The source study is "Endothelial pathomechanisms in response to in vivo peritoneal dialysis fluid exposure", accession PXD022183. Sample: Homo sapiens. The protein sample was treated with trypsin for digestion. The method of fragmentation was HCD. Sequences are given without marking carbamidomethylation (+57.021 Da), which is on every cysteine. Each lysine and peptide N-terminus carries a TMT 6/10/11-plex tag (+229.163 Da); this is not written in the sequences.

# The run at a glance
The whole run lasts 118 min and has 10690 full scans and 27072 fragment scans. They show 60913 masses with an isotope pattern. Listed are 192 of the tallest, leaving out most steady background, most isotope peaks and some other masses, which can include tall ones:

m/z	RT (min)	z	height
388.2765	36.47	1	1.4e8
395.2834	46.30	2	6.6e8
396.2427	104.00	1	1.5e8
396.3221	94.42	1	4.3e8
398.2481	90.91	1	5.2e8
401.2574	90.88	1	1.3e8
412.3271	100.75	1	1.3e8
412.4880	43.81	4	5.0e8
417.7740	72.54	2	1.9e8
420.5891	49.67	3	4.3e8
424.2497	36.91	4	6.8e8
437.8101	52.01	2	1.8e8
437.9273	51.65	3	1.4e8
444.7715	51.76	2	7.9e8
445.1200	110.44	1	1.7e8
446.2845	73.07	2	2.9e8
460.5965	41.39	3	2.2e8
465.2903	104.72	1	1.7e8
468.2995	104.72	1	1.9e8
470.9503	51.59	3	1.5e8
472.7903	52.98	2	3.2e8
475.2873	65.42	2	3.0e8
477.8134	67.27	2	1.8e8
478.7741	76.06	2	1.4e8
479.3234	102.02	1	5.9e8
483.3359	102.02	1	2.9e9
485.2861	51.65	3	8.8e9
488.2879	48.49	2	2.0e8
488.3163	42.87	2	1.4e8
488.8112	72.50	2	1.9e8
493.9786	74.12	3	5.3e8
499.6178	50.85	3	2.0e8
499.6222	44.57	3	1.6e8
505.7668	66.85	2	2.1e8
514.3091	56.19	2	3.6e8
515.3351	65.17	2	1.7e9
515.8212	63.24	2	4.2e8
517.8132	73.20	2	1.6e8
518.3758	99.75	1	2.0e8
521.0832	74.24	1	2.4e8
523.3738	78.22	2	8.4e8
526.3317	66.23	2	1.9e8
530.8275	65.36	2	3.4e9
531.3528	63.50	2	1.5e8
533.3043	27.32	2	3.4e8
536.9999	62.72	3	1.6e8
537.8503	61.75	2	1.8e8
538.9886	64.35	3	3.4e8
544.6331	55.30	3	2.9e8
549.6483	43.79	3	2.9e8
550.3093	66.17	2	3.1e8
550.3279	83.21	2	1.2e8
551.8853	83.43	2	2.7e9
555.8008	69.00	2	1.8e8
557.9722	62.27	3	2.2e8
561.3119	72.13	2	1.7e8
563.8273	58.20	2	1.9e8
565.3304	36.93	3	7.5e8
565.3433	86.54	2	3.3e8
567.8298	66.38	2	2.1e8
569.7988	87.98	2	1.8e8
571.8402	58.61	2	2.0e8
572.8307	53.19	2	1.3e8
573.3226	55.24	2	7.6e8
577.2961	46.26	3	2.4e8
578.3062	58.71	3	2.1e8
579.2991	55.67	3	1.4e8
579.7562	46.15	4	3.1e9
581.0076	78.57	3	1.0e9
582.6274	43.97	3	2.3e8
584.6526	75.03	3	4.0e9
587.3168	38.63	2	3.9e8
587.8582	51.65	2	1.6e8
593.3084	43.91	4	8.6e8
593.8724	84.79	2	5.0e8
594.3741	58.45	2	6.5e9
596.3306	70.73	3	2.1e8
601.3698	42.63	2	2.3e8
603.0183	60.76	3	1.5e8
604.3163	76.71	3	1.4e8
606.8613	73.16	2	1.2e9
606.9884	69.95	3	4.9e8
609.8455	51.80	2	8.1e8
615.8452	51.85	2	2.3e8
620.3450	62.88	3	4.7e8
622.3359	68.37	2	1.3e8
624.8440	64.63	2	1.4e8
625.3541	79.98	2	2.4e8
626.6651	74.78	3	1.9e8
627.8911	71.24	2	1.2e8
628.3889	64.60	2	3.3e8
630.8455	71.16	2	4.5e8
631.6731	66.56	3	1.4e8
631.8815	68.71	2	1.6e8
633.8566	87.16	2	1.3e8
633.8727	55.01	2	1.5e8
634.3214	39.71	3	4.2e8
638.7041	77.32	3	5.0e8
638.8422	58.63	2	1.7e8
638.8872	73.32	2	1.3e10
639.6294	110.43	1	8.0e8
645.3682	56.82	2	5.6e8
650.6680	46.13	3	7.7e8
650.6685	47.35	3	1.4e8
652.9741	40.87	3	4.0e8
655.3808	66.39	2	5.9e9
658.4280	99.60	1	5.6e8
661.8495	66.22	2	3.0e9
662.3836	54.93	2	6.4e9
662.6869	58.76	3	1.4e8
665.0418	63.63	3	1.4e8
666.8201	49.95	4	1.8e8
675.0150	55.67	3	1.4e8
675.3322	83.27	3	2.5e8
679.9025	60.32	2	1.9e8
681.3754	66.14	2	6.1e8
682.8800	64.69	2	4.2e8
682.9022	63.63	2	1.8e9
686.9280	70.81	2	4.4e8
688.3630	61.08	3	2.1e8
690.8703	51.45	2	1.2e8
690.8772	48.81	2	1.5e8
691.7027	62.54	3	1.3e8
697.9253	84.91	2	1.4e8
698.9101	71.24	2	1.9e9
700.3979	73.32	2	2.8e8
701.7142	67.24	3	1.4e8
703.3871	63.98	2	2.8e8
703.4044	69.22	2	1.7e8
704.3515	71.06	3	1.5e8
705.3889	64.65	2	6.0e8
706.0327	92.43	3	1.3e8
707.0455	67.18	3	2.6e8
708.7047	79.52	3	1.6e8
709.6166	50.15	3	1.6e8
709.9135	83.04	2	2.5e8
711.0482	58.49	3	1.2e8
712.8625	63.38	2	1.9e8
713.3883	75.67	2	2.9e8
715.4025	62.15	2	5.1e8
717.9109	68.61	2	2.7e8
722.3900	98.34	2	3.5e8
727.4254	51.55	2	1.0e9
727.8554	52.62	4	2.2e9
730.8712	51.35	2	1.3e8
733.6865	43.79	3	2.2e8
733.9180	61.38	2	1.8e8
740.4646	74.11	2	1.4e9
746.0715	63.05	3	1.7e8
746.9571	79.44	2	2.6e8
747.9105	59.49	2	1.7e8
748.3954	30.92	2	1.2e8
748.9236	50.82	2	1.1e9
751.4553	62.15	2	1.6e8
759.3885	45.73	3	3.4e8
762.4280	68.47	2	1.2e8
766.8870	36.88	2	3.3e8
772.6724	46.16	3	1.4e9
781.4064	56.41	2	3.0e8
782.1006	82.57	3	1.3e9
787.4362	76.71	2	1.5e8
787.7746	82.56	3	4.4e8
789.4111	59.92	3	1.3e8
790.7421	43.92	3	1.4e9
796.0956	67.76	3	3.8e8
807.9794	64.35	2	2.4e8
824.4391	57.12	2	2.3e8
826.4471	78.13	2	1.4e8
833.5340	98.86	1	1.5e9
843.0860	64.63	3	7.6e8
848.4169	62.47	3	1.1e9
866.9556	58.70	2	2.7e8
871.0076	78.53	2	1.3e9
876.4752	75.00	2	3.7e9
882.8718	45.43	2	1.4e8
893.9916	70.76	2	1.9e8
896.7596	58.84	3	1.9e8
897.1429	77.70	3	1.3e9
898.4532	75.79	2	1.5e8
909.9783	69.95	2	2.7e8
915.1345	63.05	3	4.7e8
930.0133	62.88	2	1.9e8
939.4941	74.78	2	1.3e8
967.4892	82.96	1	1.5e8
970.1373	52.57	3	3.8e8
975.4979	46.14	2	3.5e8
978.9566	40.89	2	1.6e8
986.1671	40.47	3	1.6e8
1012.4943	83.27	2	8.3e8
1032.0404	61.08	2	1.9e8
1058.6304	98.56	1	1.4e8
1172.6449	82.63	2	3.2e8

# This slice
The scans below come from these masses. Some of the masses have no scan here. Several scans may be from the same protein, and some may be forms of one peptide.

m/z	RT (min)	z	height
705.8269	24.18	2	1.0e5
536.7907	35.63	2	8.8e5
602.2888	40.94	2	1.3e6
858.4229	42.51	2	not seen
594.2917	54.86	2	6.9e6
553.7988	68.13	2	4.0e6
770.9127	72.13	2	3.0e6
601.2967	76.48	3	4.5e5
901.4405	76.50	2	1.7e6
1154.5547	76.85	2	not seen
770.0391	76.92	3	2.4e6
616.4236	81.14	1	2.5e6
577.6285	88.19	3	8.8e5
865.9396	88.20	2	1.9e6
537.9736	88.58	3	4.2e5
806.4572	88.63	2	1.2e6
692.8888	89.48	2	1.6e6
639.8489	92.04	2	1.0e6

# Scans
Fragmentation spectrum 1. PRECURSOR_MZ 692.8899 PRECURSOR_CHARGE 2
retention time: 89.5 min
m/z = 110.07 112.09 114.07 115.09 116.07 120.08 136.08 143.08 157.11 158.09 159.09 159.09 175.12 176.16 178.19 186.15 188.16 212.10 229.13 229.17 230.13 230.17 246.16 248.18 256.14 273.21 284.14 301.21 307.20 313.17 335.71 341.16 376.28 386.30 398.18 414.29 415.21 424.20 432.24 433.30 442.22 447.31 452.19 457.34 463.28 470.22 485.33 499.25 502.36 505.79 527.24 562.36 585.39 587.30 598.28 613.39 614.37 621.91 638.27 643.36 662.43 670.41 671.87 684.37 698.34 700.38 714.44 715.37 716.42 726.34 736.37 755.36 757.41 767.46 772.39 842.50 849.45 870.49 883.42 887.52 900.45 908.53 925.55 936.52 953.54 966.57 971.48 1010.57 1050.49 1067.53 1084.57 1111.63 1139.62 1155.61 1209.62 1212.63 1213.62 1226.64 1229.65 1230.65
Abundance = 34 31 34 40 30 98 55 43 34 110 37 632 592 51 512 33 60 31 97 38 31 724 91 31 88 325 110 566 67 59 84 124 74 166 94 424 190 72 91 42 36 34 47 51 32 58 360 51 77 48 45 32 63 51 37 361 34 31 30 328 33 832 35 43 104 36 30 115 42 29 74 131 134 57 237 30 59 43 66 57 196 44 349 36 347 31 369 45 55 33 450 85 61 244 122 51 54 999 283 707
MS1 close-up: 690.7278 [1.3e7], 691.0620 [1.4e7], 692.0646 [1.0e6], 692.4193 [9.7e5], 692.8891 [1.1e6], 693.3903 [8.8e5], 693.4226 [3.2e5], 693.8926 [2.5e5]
Interpretation: ALAQGPWWAR - firm, 99%
Peak labels:
imm R-17: 112.09
y1-18: 157.11
y1-17: 158.09
imm W: 159.09
y1: 175.12
y2-17: 229.13
whole tag: 230.17
y2: 246.16
int. PW-28: 256.14
a1: 273.21
int. PW: 284.14
b1: 301.21
int. GPW: 341.16
a2: 386.30
b2: 414.29
y3-17: 415.21
y3: 432.24
a3: 457.34
int. PWW: 470.22
b3: 485.33
int. GPWW: 527.24
a4: 585.39
b4: 613.39
b5: 670.41
precursor-17^2: 684.37
y5-17: 698.34
y5: 715.37
y6-17: 755.36
b6: 767.46
y6: 772.39
y7-17: 883.42
y7: 900.45
a7: 925.55
b7-17: 936.52
b7: 953.54
y8: 971.48
y9: 1084.57
a8: 1111.63
b8: 1139.62

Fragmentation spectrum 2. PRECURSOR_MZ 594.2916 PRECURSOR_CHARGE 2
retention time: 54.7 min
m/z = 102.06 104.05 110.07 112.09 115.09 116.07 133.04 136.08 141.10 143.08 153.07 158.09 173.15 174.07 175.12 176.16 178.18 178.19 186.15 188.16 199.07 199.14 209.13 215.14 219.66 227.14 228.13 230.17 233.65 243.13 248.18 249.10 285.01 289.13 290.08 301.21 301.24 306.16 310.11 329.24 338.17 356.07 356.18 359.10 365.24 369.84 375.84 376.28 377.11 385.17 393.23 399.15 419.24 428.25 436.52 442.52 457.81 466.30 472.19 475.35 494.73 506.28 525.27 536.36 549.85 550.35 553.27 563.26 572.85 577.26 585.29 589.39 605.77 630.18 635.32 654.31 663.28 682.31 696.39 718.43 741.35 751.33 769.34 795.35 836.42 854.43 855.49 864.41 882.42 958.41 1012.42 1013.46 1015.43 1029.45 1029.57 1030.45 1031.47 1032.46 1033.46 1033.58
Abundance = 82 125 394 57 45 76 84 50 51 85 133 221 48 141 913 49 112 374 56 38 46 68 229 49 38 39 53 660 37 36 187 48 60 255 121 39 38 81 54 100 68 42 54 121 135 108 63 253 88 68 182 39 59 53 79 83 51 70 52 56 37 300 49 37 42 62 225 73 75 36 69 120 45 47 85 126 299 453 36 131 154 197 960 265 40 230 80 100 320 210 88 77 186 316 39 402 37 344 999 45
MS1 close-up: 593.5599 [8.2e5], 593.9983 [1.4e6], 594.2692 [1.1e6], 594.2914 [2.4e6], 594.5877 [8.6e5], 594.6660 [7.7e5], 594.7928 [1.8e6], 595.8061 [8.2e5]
Interpretation: YCESIMR - firm, 99%
Peak labels:
imm E: 102.06
imm M: 104.05
imm R-17: 112.09
imm C(cam): 133.04
imm Y: 136.08
y1-17: 158.09
y1: 175.12
whole tag: 230.17
y2-17: 289.13
y2: 306.16
int. CES-18: 359.10
a1: 365.24
int. CES: 377.11
b1: 393.23
y3: 419.24
y4: 506.28
a2: 525.27
b2: 553.27
precursor-18^2: 585.29
y5: 635.32
a3: 654.31
b3: 682.31
a4: 741.35
b4-18: 751.33
b4: 769.34
y6: 795.35
a5: 854.43
b5-18: 864.41
b5: 882.42
b6: 1013.46

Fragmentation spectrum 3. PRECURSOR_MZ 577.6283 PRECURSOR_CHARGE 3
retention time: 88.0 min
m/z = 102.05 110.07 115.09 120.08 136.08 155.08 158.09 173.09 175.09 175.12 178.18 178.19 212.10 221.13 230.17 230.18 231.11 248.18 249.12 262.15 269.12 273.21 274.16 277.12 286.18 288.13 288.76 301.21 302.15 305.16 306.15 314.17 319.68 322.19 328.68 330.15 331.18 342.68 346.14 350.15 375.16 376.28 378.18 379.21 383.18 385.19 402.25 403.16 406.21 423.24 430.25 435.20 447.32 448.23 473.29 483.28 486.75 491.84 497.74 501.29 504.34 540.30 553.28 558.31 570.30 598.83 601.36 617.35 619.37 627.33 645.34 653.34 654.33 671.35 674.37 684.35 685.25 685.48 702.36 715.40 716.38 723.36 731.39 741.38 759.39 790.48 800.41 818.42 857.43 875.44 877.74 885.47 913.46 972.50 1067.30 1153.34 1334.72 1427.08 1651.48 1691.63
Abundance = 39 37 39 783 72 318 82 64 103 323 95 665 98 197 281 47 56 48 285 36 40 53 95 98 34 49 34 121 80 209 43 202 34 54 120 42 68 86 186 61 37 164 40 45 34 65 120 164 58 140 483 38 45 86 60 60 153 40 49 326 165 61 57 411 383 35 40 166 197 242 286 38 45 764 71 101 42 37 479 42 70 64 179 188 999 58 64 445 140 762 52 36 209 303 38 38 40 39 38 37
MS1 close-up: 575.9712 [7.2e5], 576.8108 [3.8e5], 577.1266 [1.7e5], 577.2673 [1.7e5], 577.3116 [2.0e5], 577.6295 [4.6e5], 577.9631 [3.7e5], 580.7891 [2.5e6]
Interpretation: AEAGSGGPGFTFTFR - firm, 99%
Peak labels:
imm E: 102.05
imm F: 120.08
int. GP: 155.08
y1-17: 158.09
y1: 175.12
int. GGP: 212.10
int. FT-28: 221.13
whole tag: 230.17
int. FT-18: 231.11
int. FT: 249.12
int. GGPG: 269.12
a1: 273.21
int. GFT-18: 288.13
b1: 301.21
int. PGF: 302.15
y2-17: 305.16
int. GFT: 306.15
y2: 322.19
a2: 402.25
y3-17: 406.21
y3: 423.24
b2: 430.25
a3: 473.29
b3-18: 483.28
y8^2: 486.75
b3: 501.29
b4-18: 540.30
y4-17: 553.28
b4: 558.31
y4: 570.30
a5: 617.35
b5-18: 627.33
b5: 645.34
y5-18: 653.34
y5-17: 654.33
y5: 671.35
a6: 674.37
b6-18: 684.35
b6: 702.36
a7: 731.39
b7-18: 741.38
b7: 759.39
y6-18: 800.41
y6: 818.42
y7-18: 857.43
y7: 875.44
a9: 885.47
b9: 913.46
y8: 972.50

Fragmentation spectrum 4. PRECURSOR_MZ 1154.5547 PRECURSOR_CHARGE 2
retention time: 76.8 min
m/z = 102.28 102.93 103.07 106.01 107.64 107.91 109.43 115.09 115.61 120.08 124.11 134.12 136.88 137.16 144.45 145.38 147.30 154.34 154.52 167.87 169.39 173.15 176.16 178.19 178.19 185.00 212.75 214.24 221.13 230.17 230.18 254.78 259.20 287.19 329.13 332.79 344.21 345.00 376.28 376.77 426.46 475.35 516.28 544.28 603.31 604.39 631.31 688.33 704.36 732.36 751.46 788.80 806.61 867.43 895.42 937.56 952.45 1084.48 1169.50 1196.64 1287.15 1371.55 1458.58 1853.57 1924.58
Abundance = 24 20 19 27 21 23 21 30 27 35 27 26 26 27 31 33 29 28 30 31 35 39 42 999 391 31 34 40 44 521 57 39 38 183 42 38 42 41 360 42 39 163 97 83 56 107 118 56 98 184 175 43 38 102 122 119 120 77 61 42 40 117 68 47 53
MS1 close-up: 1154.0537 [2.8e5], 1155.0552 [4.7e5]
Interpretation: GPCSTYGCGSDSVFEVK - firm, 99%
Peak labels:
imm F: 120.08
whole tag: 230.17
a1: 259.20
b1: 287.19
y1: 376.28
y2: 475.35
a3: 516.28
b3: 544.28
a4: 603.31
y3: 604.39
b4: 631.31
a5: 704.36
b5: 732.36
y4: 751.46
a6: 867.43
b6: 895.42
y6: 937.56
b7: 952.45
b9: 1169.50
y9: 1196.64
b11: 1371.55
b12: 1458.58

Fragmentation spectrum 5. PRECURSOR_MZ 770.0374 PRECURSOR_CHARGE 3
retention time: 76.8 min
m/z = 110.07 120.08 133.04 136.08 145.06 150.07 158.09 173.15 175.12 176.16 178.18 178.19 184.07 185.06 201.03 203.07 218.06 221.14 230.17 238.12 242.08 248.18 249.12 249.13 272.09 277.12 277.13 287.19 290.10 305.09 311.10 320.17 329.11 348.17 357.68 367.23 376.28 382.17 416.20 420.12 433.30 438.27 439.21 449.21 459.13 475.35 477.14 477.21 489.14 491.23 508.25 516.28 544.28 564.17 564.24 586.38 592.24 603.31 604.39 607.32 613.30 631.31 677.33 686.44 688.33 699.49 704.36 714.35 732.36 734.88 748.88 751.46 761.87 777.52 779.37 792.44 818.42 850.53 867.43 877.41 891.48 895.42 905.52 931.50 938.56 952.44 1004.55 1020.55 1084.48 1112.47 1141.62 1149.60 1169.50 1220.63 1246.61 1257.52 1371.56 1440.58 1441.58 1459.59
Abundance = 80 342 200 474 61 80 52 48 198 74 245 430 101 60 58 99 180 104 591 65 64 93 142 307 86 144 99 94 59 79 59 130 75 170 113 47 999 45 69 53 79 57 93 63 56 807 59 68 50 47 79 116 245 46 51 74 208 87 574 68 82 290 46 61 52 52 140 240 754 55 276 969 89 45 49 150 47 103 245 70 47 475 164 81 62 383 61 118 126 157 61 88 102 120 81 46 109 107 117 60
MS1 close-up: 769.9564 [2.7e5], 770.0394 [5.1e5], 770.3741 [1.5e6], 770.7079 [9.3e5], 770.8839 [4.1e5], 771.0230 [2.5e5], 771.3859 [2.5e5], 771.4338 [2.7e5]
The same neutral mass as scan 4, in a different charge state and at about the same time. The peaks in common include that scan's b6, b7, b9, b11, y1, y2, y3 and y4.
Interpretation: GPCSTYGCGSDSVFEVK - firm, 99%
Peak labels:
imm F: 120.08
imm C(cam): 133.04
imm Y: 136.08
int. GS: 145.06
int. SD-18: 185.06
int. SD: 203.07
int. GC: 218.06
whole tag: 230.17
int. FE-28: 249.12
int. SDS-18: 272.09
int. FE: 277.12
b1: 287.19
int. SDS: 290.10
int. CGS: 305.09
y4-18^2: 367.23
y1: 376.28
int. CGSD: 420.12
y2: 475.35
a3: 516.28
b3: 544.28
y3-18: 586.38
a4: 603.31
y3: 604.39
b4-18: 613.30
b4: 631.31
a5: 704.36
b5-18: 714.35
b5: 732.36
y4: 751.46
y5: 850.53
a6: 867.43
b6-18: 877.41
b6: 895.42
b7: 952.44
a8: 1084.48
b8: 1112.47
b9: 1169.50
b11: 1371.56
b12-18: 1440.58
b12-18 13C: 1441.58

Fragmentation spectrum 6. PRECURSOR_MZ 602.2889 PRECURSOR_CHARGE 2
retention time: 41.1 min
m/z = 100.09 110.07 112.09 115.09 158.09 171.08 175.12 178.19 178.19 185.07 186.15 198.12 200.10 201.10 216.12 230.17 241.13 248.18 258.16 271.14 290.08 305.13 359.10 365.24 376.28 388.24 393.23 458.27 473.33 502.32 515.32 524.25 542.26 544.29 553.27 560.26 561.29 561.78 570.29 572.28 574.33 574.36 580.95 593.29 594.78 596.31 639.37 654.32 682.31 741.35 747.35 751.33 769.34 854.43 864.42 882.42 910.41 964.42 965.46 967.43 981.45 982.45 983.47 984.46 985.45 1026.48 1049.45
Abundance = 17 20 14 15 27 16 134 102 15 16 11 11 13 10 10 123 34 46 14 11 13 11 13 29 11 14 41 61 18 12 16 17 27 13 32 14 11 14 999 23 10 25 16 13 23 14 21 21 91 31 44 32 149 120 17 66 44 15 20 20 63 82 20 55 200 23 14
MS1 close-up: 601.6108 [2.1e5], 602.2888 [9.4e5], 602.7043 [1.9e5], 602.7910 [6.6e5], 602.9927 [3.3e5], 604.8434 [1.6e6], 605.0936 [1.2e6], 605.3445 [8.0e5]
Against scan 2, the neutral mass is about 15.99 Da heavier. The peaks in common include scan 2's b1, b2, b3, b4, b5 and y1.
Interpretation: YCESIM(ox)R - firm, 99%
Peak labels:
imm R-17: 112.09
y1-17: 158.09
y1: 175.12
whole tag: 230.17
y2-64: 258.16
y2-17: 305.13
a1: 365.24
b1: 393.23
y4-64: 458.27
b2: 553.27
precursor-64^2: 570.29
a3: 654.32
b3: 682.31
a4: 741.35
y6-64: 747.35
b4-18: 751.33
b4: 769.34
a5: 854.43
b5-18: 864.42
b5: 882.42
b6-64: 965.46

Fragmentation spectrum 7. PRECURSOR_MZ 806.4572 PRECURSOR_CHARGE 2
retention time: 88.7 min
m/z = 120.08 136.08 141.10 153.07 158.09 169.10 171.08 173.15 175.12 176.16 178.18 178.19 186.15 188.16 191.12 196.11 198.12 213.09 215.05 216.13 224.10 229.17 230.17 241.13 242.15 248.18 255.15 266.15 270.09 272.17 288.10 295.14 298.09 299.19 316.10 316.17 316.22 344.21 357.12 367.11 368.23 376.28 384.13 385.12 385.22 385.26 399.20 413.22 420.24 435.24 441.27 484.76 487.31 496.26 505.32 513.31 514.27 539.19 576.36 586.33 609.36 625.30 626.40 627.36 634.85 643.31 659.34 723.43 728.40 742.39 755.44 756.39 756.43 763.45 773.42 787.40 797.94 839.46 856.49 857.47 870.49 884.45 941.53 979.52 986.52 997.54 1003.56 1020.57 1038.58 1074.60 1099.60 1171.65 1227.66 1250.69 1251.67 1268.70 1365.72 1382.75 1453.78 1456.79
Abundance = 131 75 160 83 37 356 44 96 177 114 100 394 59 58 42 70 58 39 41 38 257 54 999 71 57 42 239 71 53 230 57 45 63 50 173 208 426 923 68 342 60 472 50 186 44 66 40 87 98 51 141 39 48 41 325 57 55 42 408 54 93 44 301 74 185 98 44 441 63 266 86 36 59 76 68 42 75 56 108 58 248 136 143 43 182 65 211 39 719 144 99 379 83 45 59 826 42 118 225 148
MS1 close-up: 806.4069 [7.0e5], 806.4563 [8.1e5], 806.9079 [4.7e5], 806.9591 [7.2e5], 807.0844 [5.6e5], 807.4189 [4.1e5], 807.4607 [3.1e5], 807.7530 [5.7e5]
Interpretation: NPPAFTELQLPR - firm, 99%
Peak labels:
imm F: 120.08
y1-17: 158.09
y1: 175.12
whole tag: 230.17
y2-17: 255.15
int. PPA: 266.15
y2: 272.17
int. PAF: 316.17
a1: 316.22
b1: 344.21
y3-17: 368.23
y3: 385.26
int. PPAF: 413.22
y7-17^2: 420.24
b2: 441.27
y4: 513.31
int. PPAFT: 514.27
y10^2: 586.33
b4: 609.36
y5: 626.40
y11^2: 634.85
int. PPAFTE: 643.31
int. PAFTEL: 659.34
y6: 755.44
b5: 756.43
precursor-17^2: 797.94
b6-18: 839.46
y7: 856.49
b6: 857.47
b7: 986.52
y8: 1003.56
y9: 1074.60
b8: 1099.60
y10: 1171.65
b9: 1227.66
y11-18: 1250.69
y11-17: 1251.67
y11: 1268.70

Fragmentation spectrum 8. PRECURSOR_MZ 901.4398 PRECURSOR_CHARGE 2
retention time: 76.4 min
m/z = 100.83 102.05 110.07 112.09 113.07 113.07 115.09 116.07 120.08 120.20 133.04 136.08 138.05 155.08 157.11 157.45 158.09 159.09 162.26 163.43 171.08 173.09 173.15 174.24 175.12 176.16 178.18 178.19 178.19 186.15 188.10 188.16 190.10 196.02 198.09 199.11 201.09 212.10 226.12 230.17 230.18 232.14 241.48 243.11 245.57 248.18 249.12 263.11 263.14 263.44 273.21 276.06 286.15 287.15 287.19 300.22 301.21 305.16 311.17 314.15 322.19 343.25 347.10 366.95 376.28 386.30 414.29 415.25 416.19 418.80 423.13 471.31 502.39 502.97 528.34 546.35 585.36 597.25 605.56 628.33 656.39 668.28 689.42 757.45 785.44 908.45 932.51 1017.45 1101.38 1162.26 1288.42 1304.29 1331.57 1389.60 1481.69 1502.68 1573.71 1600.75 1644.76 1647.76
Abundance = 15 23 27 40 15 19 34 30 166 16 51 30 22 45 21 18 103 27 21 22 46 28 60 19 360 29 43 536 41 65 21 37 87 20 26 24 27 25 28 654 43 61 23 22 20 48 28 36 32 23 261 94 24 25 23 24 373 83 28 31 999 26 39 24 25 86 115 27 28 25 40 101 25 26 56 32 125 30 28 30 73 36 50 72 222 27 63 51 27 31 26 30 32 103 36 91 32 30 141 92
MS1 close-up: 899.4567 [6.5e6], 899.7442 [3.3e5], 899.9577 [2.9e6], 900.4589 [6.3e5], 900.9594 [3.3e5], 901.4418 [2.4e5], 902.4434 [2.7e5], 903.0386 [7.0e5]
Interpretation: ALGGGAEFTTACDFR - firm, 99%
Peak labels:
imm E: 102.05
imm R-17: 112.09
imm F: 120.08
imm C(cam): 133.04
int. TA-18: 155.08
y1-18: 157.11
y1-17: 158.09
int. TA: 173.09
y1: 175.12
int. AE: 201.09
whole tag: 230.17
int. GGGA: 243.11
int. FT: 249.12
int. DF: 263.11
a1: 273.21
int. CD: 276.06
b1: 301.21
y2-17: 305.16
y2: 322.19
int. ACD: 347.10
a2: 386.30
b2: 414.29
int. CDF: 423.13
b3: 471.31
b4: 528.34
b5: 585.36
y4: 597.25
b6: 656.39
y5: 668.28
a7: 757.45
b7: 785.44
b8: 932.51
y8: 1017.45
y12: 1331.57

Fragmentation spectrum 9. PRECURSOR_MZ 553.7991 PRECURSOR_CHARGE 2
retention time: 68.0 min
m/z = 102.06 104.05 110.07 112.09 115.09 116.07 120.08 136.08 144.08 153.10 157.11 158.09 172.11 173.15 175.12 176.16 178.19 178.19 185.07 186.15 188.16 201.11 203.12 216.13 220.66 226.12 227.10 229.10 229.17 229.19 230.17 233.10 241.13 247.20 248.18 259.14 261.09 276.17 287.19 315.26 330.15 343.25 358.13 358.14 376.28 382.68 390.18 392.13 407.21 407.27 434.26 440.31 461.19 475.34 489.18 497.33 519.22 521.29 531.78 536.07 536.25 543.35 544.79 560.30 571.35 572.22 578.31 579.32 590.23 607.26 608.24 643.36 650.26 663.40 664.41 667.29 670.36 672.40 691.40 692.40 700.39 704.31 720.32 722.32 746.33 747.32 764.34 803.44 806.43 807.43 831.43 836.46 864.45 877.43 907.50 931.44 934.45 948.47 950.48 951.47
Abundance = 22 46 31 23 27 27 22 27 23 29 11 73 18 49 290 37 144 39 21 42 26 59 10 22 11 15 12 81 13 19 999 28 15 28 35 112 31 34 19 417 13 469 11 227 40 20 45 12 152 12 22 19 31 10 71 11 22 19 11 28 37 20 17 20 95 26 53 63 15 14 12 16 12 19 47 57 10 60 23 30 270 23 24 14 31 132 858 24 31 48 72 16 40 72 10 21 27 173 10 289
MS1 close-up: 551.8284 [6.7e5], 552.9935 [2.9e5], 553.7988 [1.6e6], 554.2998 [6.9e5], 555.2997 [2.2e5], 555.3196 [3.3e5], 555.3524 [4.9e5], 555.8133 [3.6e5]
Interpretation: IPMEMTR - firm, 99%
Peak labels:
imm E: 102.06
imm M: 104.05
imm R-17: 112.09
y1-18: 157.11
y1-17: 158.09
y1: 175.12
int. PM-28: 201.11
int. PM: 229.10
whole tag: 230.17
int. MT: 233.10
y2-17: 259.14
int. ME: 261.09
y2: 276.17
a1: 315.26
b1: 343.25
int. PME: 358.14
y6^2: 382.68
y3-17: 390.18
int. MEM: 392.13
y3: 407.21
b2: 440.31
int. PMEM: 489.18
y4-17: 519.22
y4: 536.25
a3: 543.35
precursor-18^2: 544.79
b3: 571.35
int. PMEMT: 590.23
y5-17: 650.26
y5: 667.29
a4: 672.40
b4: 700.39
y6-18: 746.33
y6-17: 747.32
y6: 764.34
a5: 803.44
b5: 831.43

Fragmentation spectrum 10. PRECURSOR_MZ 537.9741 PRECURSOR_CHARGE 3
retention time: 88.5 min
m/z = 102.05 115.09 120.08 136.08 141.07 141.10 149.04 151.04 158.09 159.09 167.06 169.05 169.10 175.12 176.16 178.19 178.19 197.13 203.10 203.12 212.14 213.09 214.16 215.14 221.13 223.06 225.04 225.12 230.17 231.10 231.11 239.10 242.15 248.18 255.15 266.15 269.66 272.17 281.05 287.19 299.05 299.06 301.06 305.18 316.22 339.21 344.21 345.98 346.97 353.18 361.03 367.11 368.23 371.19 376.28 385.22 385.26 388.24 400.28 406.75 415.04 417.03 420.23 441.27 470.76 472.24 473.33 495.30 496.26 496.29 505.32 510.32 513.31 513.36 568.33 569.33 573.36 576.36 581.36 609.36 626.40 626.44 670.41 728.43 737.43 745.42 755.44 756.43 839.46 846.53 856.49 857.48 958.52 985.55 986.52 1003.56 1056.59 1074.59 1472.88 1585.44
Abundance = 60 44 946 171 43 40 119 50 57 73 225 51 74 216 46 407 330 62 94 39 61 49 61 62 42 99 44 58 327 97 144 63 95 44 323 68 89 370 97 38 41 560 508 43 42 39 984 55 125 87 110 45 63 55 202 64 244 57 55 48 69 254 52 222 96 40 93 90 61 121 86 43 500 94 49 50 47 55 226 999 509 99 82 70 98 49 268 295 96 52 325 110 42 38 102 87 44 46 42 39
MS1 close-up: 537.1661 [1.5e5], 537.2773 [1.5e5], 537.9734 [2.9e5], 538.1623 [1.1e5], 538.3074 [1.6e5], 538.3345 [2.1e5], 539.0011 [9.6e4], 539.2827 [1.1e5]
The same neutral mass as scan 7, in a different charge state and at about the same time. Recurring here: scan 7's y2, y3, y4, y5, y6, y7, y8 and y9.
Interpretation: NPPAFTELQLPR - firm, 99%
Peak labels:
imm E: 102.05
imm F: 120.08
int. PA-28: 141.10
y1-17: 158.09
int. PA: 169.10
y1: 175.12
int. TE-28: 203.10
int. TE-18: 213.09
int. LQ-28: 214.16
whole tag: 230.17
int. TE: 231.10
int. LQ: 242.15
y2-17: 255.15
int. PPA: 266.15
y2: 272.17
a1: 316.22
b1: 344.21
int. ELQ-18: 353.18
y3-17: 368.23
int. ELQ: 371.19
y3: 385.26
y7-17^2: 420.23
b2: 441.27
int. TELQ: 472.24
y4-18: 495.30
y4-17: 496.29
a3: 510.32
y4: 513.31
a4: 581.36
b4: 609.36
y5: 626.40
a5: 728.43
y6-18: 737.43
y6: 755.44
b5: 756.43
b6-18: 839.46
y7: 856.49
a7: 958.52
y8-18: 985.55
b7: 986.52
y8: 1003.56
y9-18: 1056.59
y9: 1074.59

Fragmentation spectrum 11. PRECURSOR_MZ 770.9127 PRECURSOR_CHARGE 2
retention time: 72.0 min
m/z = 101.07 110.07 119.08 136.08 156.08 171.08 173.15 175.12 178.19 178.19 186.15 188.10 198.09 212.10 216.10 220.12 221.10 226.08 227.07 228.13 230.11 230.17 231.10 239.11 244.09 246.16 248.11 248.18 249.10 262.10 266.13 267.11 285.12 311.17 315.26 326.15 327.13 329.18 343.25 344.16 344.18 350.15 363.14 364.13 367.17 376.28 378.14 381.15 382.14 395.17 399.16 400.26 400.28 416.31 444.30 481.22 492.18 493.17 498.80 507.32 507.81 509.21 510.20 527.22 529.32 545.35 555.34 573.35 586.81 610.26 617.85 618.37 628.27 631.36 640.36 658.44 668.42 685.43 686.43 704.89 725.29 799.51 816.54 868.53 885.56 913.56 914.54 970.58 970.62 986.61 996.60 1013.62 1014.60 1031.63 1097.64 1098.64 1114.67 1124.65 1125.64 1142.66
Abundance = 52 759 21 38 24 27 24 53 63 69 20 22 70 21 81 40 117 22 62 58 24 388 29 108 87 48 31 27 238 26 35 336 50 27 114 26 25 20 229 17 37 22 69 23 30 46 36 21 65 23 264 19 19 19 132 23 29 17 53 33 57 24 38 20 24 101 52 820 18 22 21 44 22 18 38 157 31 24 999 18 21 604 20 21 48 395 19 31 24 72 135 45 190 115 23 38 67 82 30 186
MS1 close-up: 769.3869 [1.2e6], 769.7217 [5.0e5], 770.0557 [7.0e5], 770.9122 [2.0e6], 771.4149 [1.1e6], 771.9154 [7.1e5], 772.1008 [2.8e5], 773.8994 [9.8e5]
Interpretation: LTEIINTQHEN - firm, 99%
Peak labels:
imm Q: 101.07
imm H: 110.07
int. NT-28: 188.10
int. NT-18: 198.09
int. TQ-18: 212.10
int. NT: 216.10
int. IN: 228.13
int. TQ: 230.11
whole tag: 230.17
int. TE: 231.10
int. HE-28: 239.11
y2-18: 244.09
int. HE-18: 249.10
y2: 262.10
int. QH: 266.13
int. HE: 267.11
int. INT-18: 311.17
a1: 315.26
int. NTQ-18: 326.15
int. INT: 329.18
b1: 343.25
int. NTQ: 344.16
int. TEI: 344.18
int. TQH: 367.17
y3-18: 381.15
y3-17: 382.14
int. QHE: 395.17
y3: 399.16
a2: 416.31
b2: 444.30
int. NTQH: 481.22
y4-18: 509.21
y4-17: 510.20
y4: 527.22
a3: 545.35
b3-18: 555.34
b3: 573.35
y5-18: 610.26
y5: 628.27
b9-18^2: 631.36
b9^2: 640.36
a4: 658.44
b4-18: 668.42
b4: 686.43
b10^2: 704.89
y6-17: 725.29
b5: 799.51
a6: 885.56
b6: 913.56
a7: 986.61
b7-18: 996.60
b7: 1014.60
a8: 1114.67
b8-18: 1124.65
b8-17: 1125.64
b8: 1142.66

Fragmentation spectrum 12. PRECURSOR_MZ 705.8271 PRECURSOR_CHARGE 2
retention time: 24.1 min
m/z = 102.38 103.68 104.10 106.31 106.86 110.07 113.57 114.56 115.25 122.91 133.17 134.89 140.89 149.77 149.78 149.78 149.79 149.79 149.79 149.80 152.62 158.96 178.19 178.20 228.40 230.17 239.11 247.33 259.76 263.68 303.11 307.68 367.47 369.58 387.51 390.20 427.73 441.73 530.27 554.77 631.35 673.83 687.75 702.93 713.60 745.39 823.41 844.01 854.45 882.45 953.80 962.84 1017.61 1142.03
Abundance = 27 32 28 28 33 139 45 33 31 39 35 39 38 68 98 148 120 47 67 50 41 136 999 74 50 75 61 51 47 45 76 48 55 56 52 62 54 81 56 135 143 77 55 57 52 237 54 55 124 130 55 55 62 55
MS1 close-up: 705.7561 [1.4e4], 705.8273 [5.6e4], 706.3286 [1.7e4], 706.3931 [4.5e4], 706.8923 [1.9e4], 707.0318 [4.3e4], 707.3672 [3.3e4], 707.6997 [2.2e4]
Interpretation: CLQNHPEHM(ox) - tentative, 50%; CLQNHPEH(ox)M - tentative, 45%
Peak labels, assuming the first:
imm H: 110.07
whole tag: 230.17
y2-64: 239.11
y2: 303.11
b1: 390.20
b5^2: 441.73
b7^2: 554.77
b3: 631.35
precursor-64^2: 673.83
b4: 745.39
a5: 854.45
b5: 882.45

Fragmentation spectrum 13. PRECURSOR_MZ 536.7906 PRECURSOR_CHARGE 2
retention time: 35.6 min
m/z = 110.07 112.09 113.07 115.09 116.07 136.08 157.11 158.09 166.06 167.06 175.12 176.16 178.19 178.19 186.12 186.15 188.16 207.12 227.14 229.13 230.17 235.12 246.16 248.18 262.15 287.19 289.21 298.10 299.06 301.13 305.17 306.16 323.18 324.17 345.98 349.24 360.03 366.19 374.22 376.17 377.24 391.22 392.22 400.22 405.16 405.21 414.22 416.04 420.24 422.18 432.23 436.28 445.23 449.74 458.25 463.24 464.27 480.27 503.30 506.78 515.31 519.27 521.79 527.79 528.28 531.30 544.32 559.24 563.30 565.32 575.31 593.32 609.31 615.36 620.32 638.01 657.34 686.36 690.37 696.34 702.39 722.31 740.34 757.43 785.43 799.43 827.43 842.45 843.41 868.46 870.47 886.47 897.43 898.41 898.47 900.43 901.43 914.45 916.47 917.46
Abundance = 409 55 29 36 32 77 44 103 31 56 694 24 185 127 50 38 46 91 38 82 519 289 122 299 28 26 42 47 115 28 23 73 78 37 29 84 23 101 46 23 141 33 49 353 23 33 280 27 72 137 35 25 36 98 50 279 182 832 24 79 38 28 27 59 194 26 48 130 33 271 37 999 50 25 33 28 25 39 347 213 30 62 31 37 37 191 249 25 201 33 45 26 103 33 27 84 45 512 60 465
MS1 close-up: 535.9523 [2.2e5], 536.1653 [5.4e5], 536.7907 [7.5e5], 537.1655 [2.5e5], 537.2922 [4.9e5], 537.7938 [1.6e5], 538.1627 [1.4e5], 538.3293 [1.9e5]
Interpretation: FSEPHAR - firm, 98%
Peak labels:
imm H: 110.07
imm R-17: 112.09
y1-18: 157.11
y1-17: 158.09
y1: 175.12
int. PH-28: 207.12
y2-17: 229.13
whole tag: 230.17
int. PH: 235.12
y2: 246.16
int. PHA: 306.16
a1: 349.24
y3-17: 366.19
b1: 377.24
b5-18^2: 405.21
b5^2: 414.22
a2: 436.28
b6^2: 449.74
y4-17: 463.24
b2: 464.27
y4: 480.27
precursor-18^2: 527.79
precursor-17^2: 528.28
a3: 565.32
b3-18: 575.31
b3: 593.32
y5: 609.31
b4: 690.37
y6: 696.34
a5: 799.43
b5: 827.43
a6: 870.47
b6: 898.47

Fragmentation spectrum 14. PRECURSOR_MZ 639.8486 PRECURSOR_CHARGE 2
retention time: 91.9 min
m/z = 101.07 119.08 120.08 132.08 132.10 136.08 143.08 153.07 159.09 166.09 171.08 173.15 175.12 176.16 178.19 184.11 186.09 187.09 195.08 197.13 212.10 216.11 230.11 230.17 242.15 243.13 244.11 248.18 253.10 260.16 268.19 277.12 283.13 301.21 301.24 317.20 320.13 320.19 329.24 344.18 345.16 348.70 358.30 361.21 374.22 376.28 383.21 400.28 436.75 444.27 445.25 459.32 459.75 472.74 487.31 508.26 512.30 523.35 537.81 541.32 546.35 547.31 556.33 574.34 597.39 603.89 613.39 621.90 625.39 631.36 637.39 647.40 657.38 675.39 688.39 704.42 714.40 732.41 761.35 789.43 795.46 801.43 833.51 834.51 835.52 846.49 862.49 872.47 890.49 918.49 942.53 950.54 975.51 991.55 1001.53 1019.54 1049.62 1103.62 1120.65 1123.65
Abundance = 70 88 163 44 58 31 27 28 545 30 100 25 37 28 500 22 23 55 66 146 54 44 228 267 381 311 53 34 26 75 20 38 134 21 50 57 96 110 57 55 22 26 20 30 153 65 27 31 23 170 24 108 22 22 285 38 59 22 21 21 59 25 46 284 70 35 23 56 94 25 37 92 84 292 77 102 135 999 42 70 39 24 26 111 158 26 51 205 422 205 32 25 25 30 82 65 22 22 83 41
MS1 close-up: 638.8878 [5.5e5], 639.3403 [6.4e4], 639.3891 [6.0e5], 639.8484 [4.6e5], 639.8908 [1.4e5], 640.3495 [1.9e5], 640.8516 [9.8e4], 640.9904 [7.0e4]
Interpretation: SGLSTGWTQL - firm, 99%
Peak labels:
imm Q: 101.07
y1: 132.10
imm W: 159.09
whole tag: 230.17
y2-18: 242.15
y2-17: 243.13
y2: 260.16
b1: 317.20
y3-17: 344.18
int. TGW: 345.16
y3: 361.21
b2: 374.22
a3: 459.32
b3: 487.31
a4: 546.35
b4-18: 556.33
b4: 574.34
a5: 647.40
b5-18: 657.38
b5: 675.39
a6: 704.42
b6-18: 714.40
b6: 732.41
a7: 890.49
b7: 918.49
a8: 991.55
b8-18: 1001.53
b8: 1019.54

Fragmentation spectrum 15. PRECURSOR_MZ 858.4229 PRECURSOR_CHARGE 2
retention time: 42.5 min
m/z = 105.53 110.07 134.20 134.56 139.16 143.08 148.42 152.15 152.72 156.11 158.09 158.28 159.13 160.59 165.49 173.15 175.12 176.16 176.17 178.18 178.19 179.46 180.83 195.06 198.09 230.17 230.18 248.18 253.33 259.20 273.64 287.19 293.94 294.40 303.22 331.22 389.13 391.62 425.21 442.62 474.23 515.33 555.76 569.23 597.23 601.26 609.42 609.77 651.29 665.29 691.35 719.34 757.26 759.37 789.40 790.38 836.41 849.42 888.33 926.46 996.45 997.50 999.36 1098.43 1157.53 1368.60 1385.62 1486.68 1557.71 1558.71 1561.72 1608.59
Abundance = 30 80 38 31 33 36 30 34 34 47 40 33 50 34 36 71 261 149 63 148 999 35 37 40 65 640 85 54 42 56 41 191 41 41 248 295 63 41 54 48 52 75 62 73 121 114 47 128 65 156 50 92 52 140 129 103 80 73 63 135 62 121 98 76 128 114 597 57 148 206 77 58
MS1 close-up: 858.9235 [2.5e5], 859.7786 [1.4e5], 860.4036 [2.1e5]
Interpretation: TPMCAHCNQVIR - firm, 99%
Peak labels:
imm H: 110.07
y1-17: 158.09
y1: 175.12
whole tag: 230.17
a1: 303.22
b1: 331.22
int. PMC: 389.13
y4: 515.33
int. PMCAH: 597.23
b8^2: 601.26
b9^2: 665.29
a4: 691.35
b4: 719.34
int. PMCAHC: 757.26
y6: 789.40
b5: 790.38
precursor-18^2: 849.42
y7: 926.46
y8: 997.50
y9: 1157.53
y11-17: 1368.60
y11: 1385.62

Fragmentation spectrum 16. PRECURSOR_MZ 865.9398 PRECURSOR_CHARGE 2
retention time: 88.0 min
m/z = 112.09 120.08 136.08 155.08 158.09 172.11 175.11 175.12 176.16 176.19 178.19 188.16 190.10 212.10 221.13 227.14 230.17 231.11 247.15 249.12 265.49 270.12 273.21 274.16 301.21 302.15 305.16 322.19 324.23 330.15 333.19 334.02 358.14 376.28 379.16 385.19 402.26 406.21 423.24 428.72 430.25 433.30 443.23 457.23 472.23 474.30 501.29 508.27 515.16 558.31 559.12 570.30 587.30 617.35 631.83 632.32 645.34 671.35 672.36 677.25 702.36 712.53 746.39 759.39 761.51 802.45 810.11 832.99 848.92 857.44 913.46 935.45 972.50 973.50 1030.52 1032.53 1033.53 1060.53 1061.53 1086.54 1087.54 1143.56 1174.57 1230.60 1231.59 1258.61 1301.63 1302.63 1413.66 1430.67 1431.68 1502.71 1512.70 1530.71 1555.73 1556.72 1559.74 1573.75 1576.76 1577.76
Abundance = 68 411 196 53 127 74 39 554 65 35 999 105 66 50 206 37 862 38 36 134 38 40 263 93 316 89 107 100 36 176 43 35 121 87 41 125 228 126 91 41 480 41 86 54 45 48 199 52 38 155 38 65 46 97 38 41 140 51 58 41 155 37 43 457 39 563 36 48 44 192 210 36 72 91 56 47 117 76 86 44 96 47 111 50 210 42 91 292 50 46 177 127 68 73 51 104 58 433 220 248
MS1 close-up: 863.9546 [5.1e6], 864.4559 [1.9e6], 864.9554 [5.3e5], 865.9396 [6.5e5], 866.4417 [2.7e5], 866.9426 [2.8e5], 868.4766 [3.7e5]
The same neutral mass as scan 3, at another charge and at about the same time. The peaks in common include scan 3's b7, b9, y1, y2, y3, y4, y5 and y8.
Interpretation: AEAGSGGPGFTFTFR - firm, 99%
Peak labels:
imm R-17: 112.09
imm F: 120.08
y1-17: 158.09
y1: 175.12
int. GGP: 212.10
whole tag: 230.17
a1: 273.21
b1: 301.21
int. PGF: 302.15
y2-17: 305.16
y2: 322.19
a2: 402.26
y3-17: 406.21
y3: 423.24
b2: 430.25
b3: 501.29
b4: 558.31
y4: 570.30
a5: 617.35
b5: 645.34
y5: 671.35
b6: 702.36
b7: 759.39
b9: 913.46
y8: 972.50
a10: 1032.53
b10: 1060.53
b10 13C: 1061.53
y10: 1086.54
b11-18: 1143.56
y12: 1230.60
y13: 1301.63
y14: 1430.67

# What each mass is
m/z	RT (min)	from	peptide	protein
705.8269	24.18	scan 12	CLQNHPEHM(ox) (site uncertain)	GPD1
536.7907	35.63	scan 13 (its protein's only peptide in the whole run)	FSEPHAR	PRKACA (or a close relative) (rests on one peptide)
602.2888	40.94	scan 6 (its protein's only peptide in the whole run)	YCESIM(ox)R	ANG (rests on one peptide)
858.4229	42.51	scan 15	TPMCAHCNQVIR	PDLIM5
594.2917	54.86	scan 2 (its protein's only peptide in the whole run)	YCESIMR	ANG (rests on one peptide)
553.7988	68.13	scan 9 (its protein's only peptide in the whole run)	IPMEMTR	MRPL23 (rests on one peptide)
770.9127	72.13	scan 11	LTEIINTQHEN	GPD1
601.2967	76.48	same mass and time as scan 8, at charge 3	ALGGGAEFTTACDFR	ECHDC1
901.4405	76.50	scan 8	ALGGGAEFTTACDFR	ECHDC1
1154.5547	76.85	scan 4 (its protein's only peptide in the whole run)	GPCSTYGCGSDSVFEVK	PLSCR4 (rests on one peptide)
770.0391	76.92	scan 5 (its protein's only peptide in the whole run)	GPCSTYGCGSDSVFEVK	PLSCR4 (rests on one peptide)
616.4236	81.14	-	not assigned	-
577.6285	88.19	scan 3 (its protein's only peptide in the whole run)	AEAGSGGPGFTFTFR	DNAJB2 (rests on one peptide)
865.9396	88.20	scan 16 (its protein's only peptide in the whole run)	AEAGSGGPGFTFTFR	DNAJB2 (rests on one peptide)
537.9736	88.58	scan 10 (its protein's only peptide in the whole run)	NPPAFTELQLPR	PDE12 (rests on one peptide)
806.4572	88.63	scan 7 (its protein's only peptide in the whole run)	NPPAFTELQLPR	PDE12 (rests on one peptide)
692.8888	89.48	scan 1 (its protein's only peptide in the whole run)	ALAQGPWWAR	PLCD1 (rests on one peptide)
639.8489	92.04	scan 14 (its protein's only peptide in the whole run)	SGLSTGWTQL	A1BG (rests on one peptide)

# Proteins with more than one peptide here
- Scans 11 and 12: 2 peptides of Glycerol-3-phosphate dehydrogenase [NAD(+)], cytoplasmic (GPD1, P21695). These scans cover residues 50-60 and 341-349 of its 349 residues.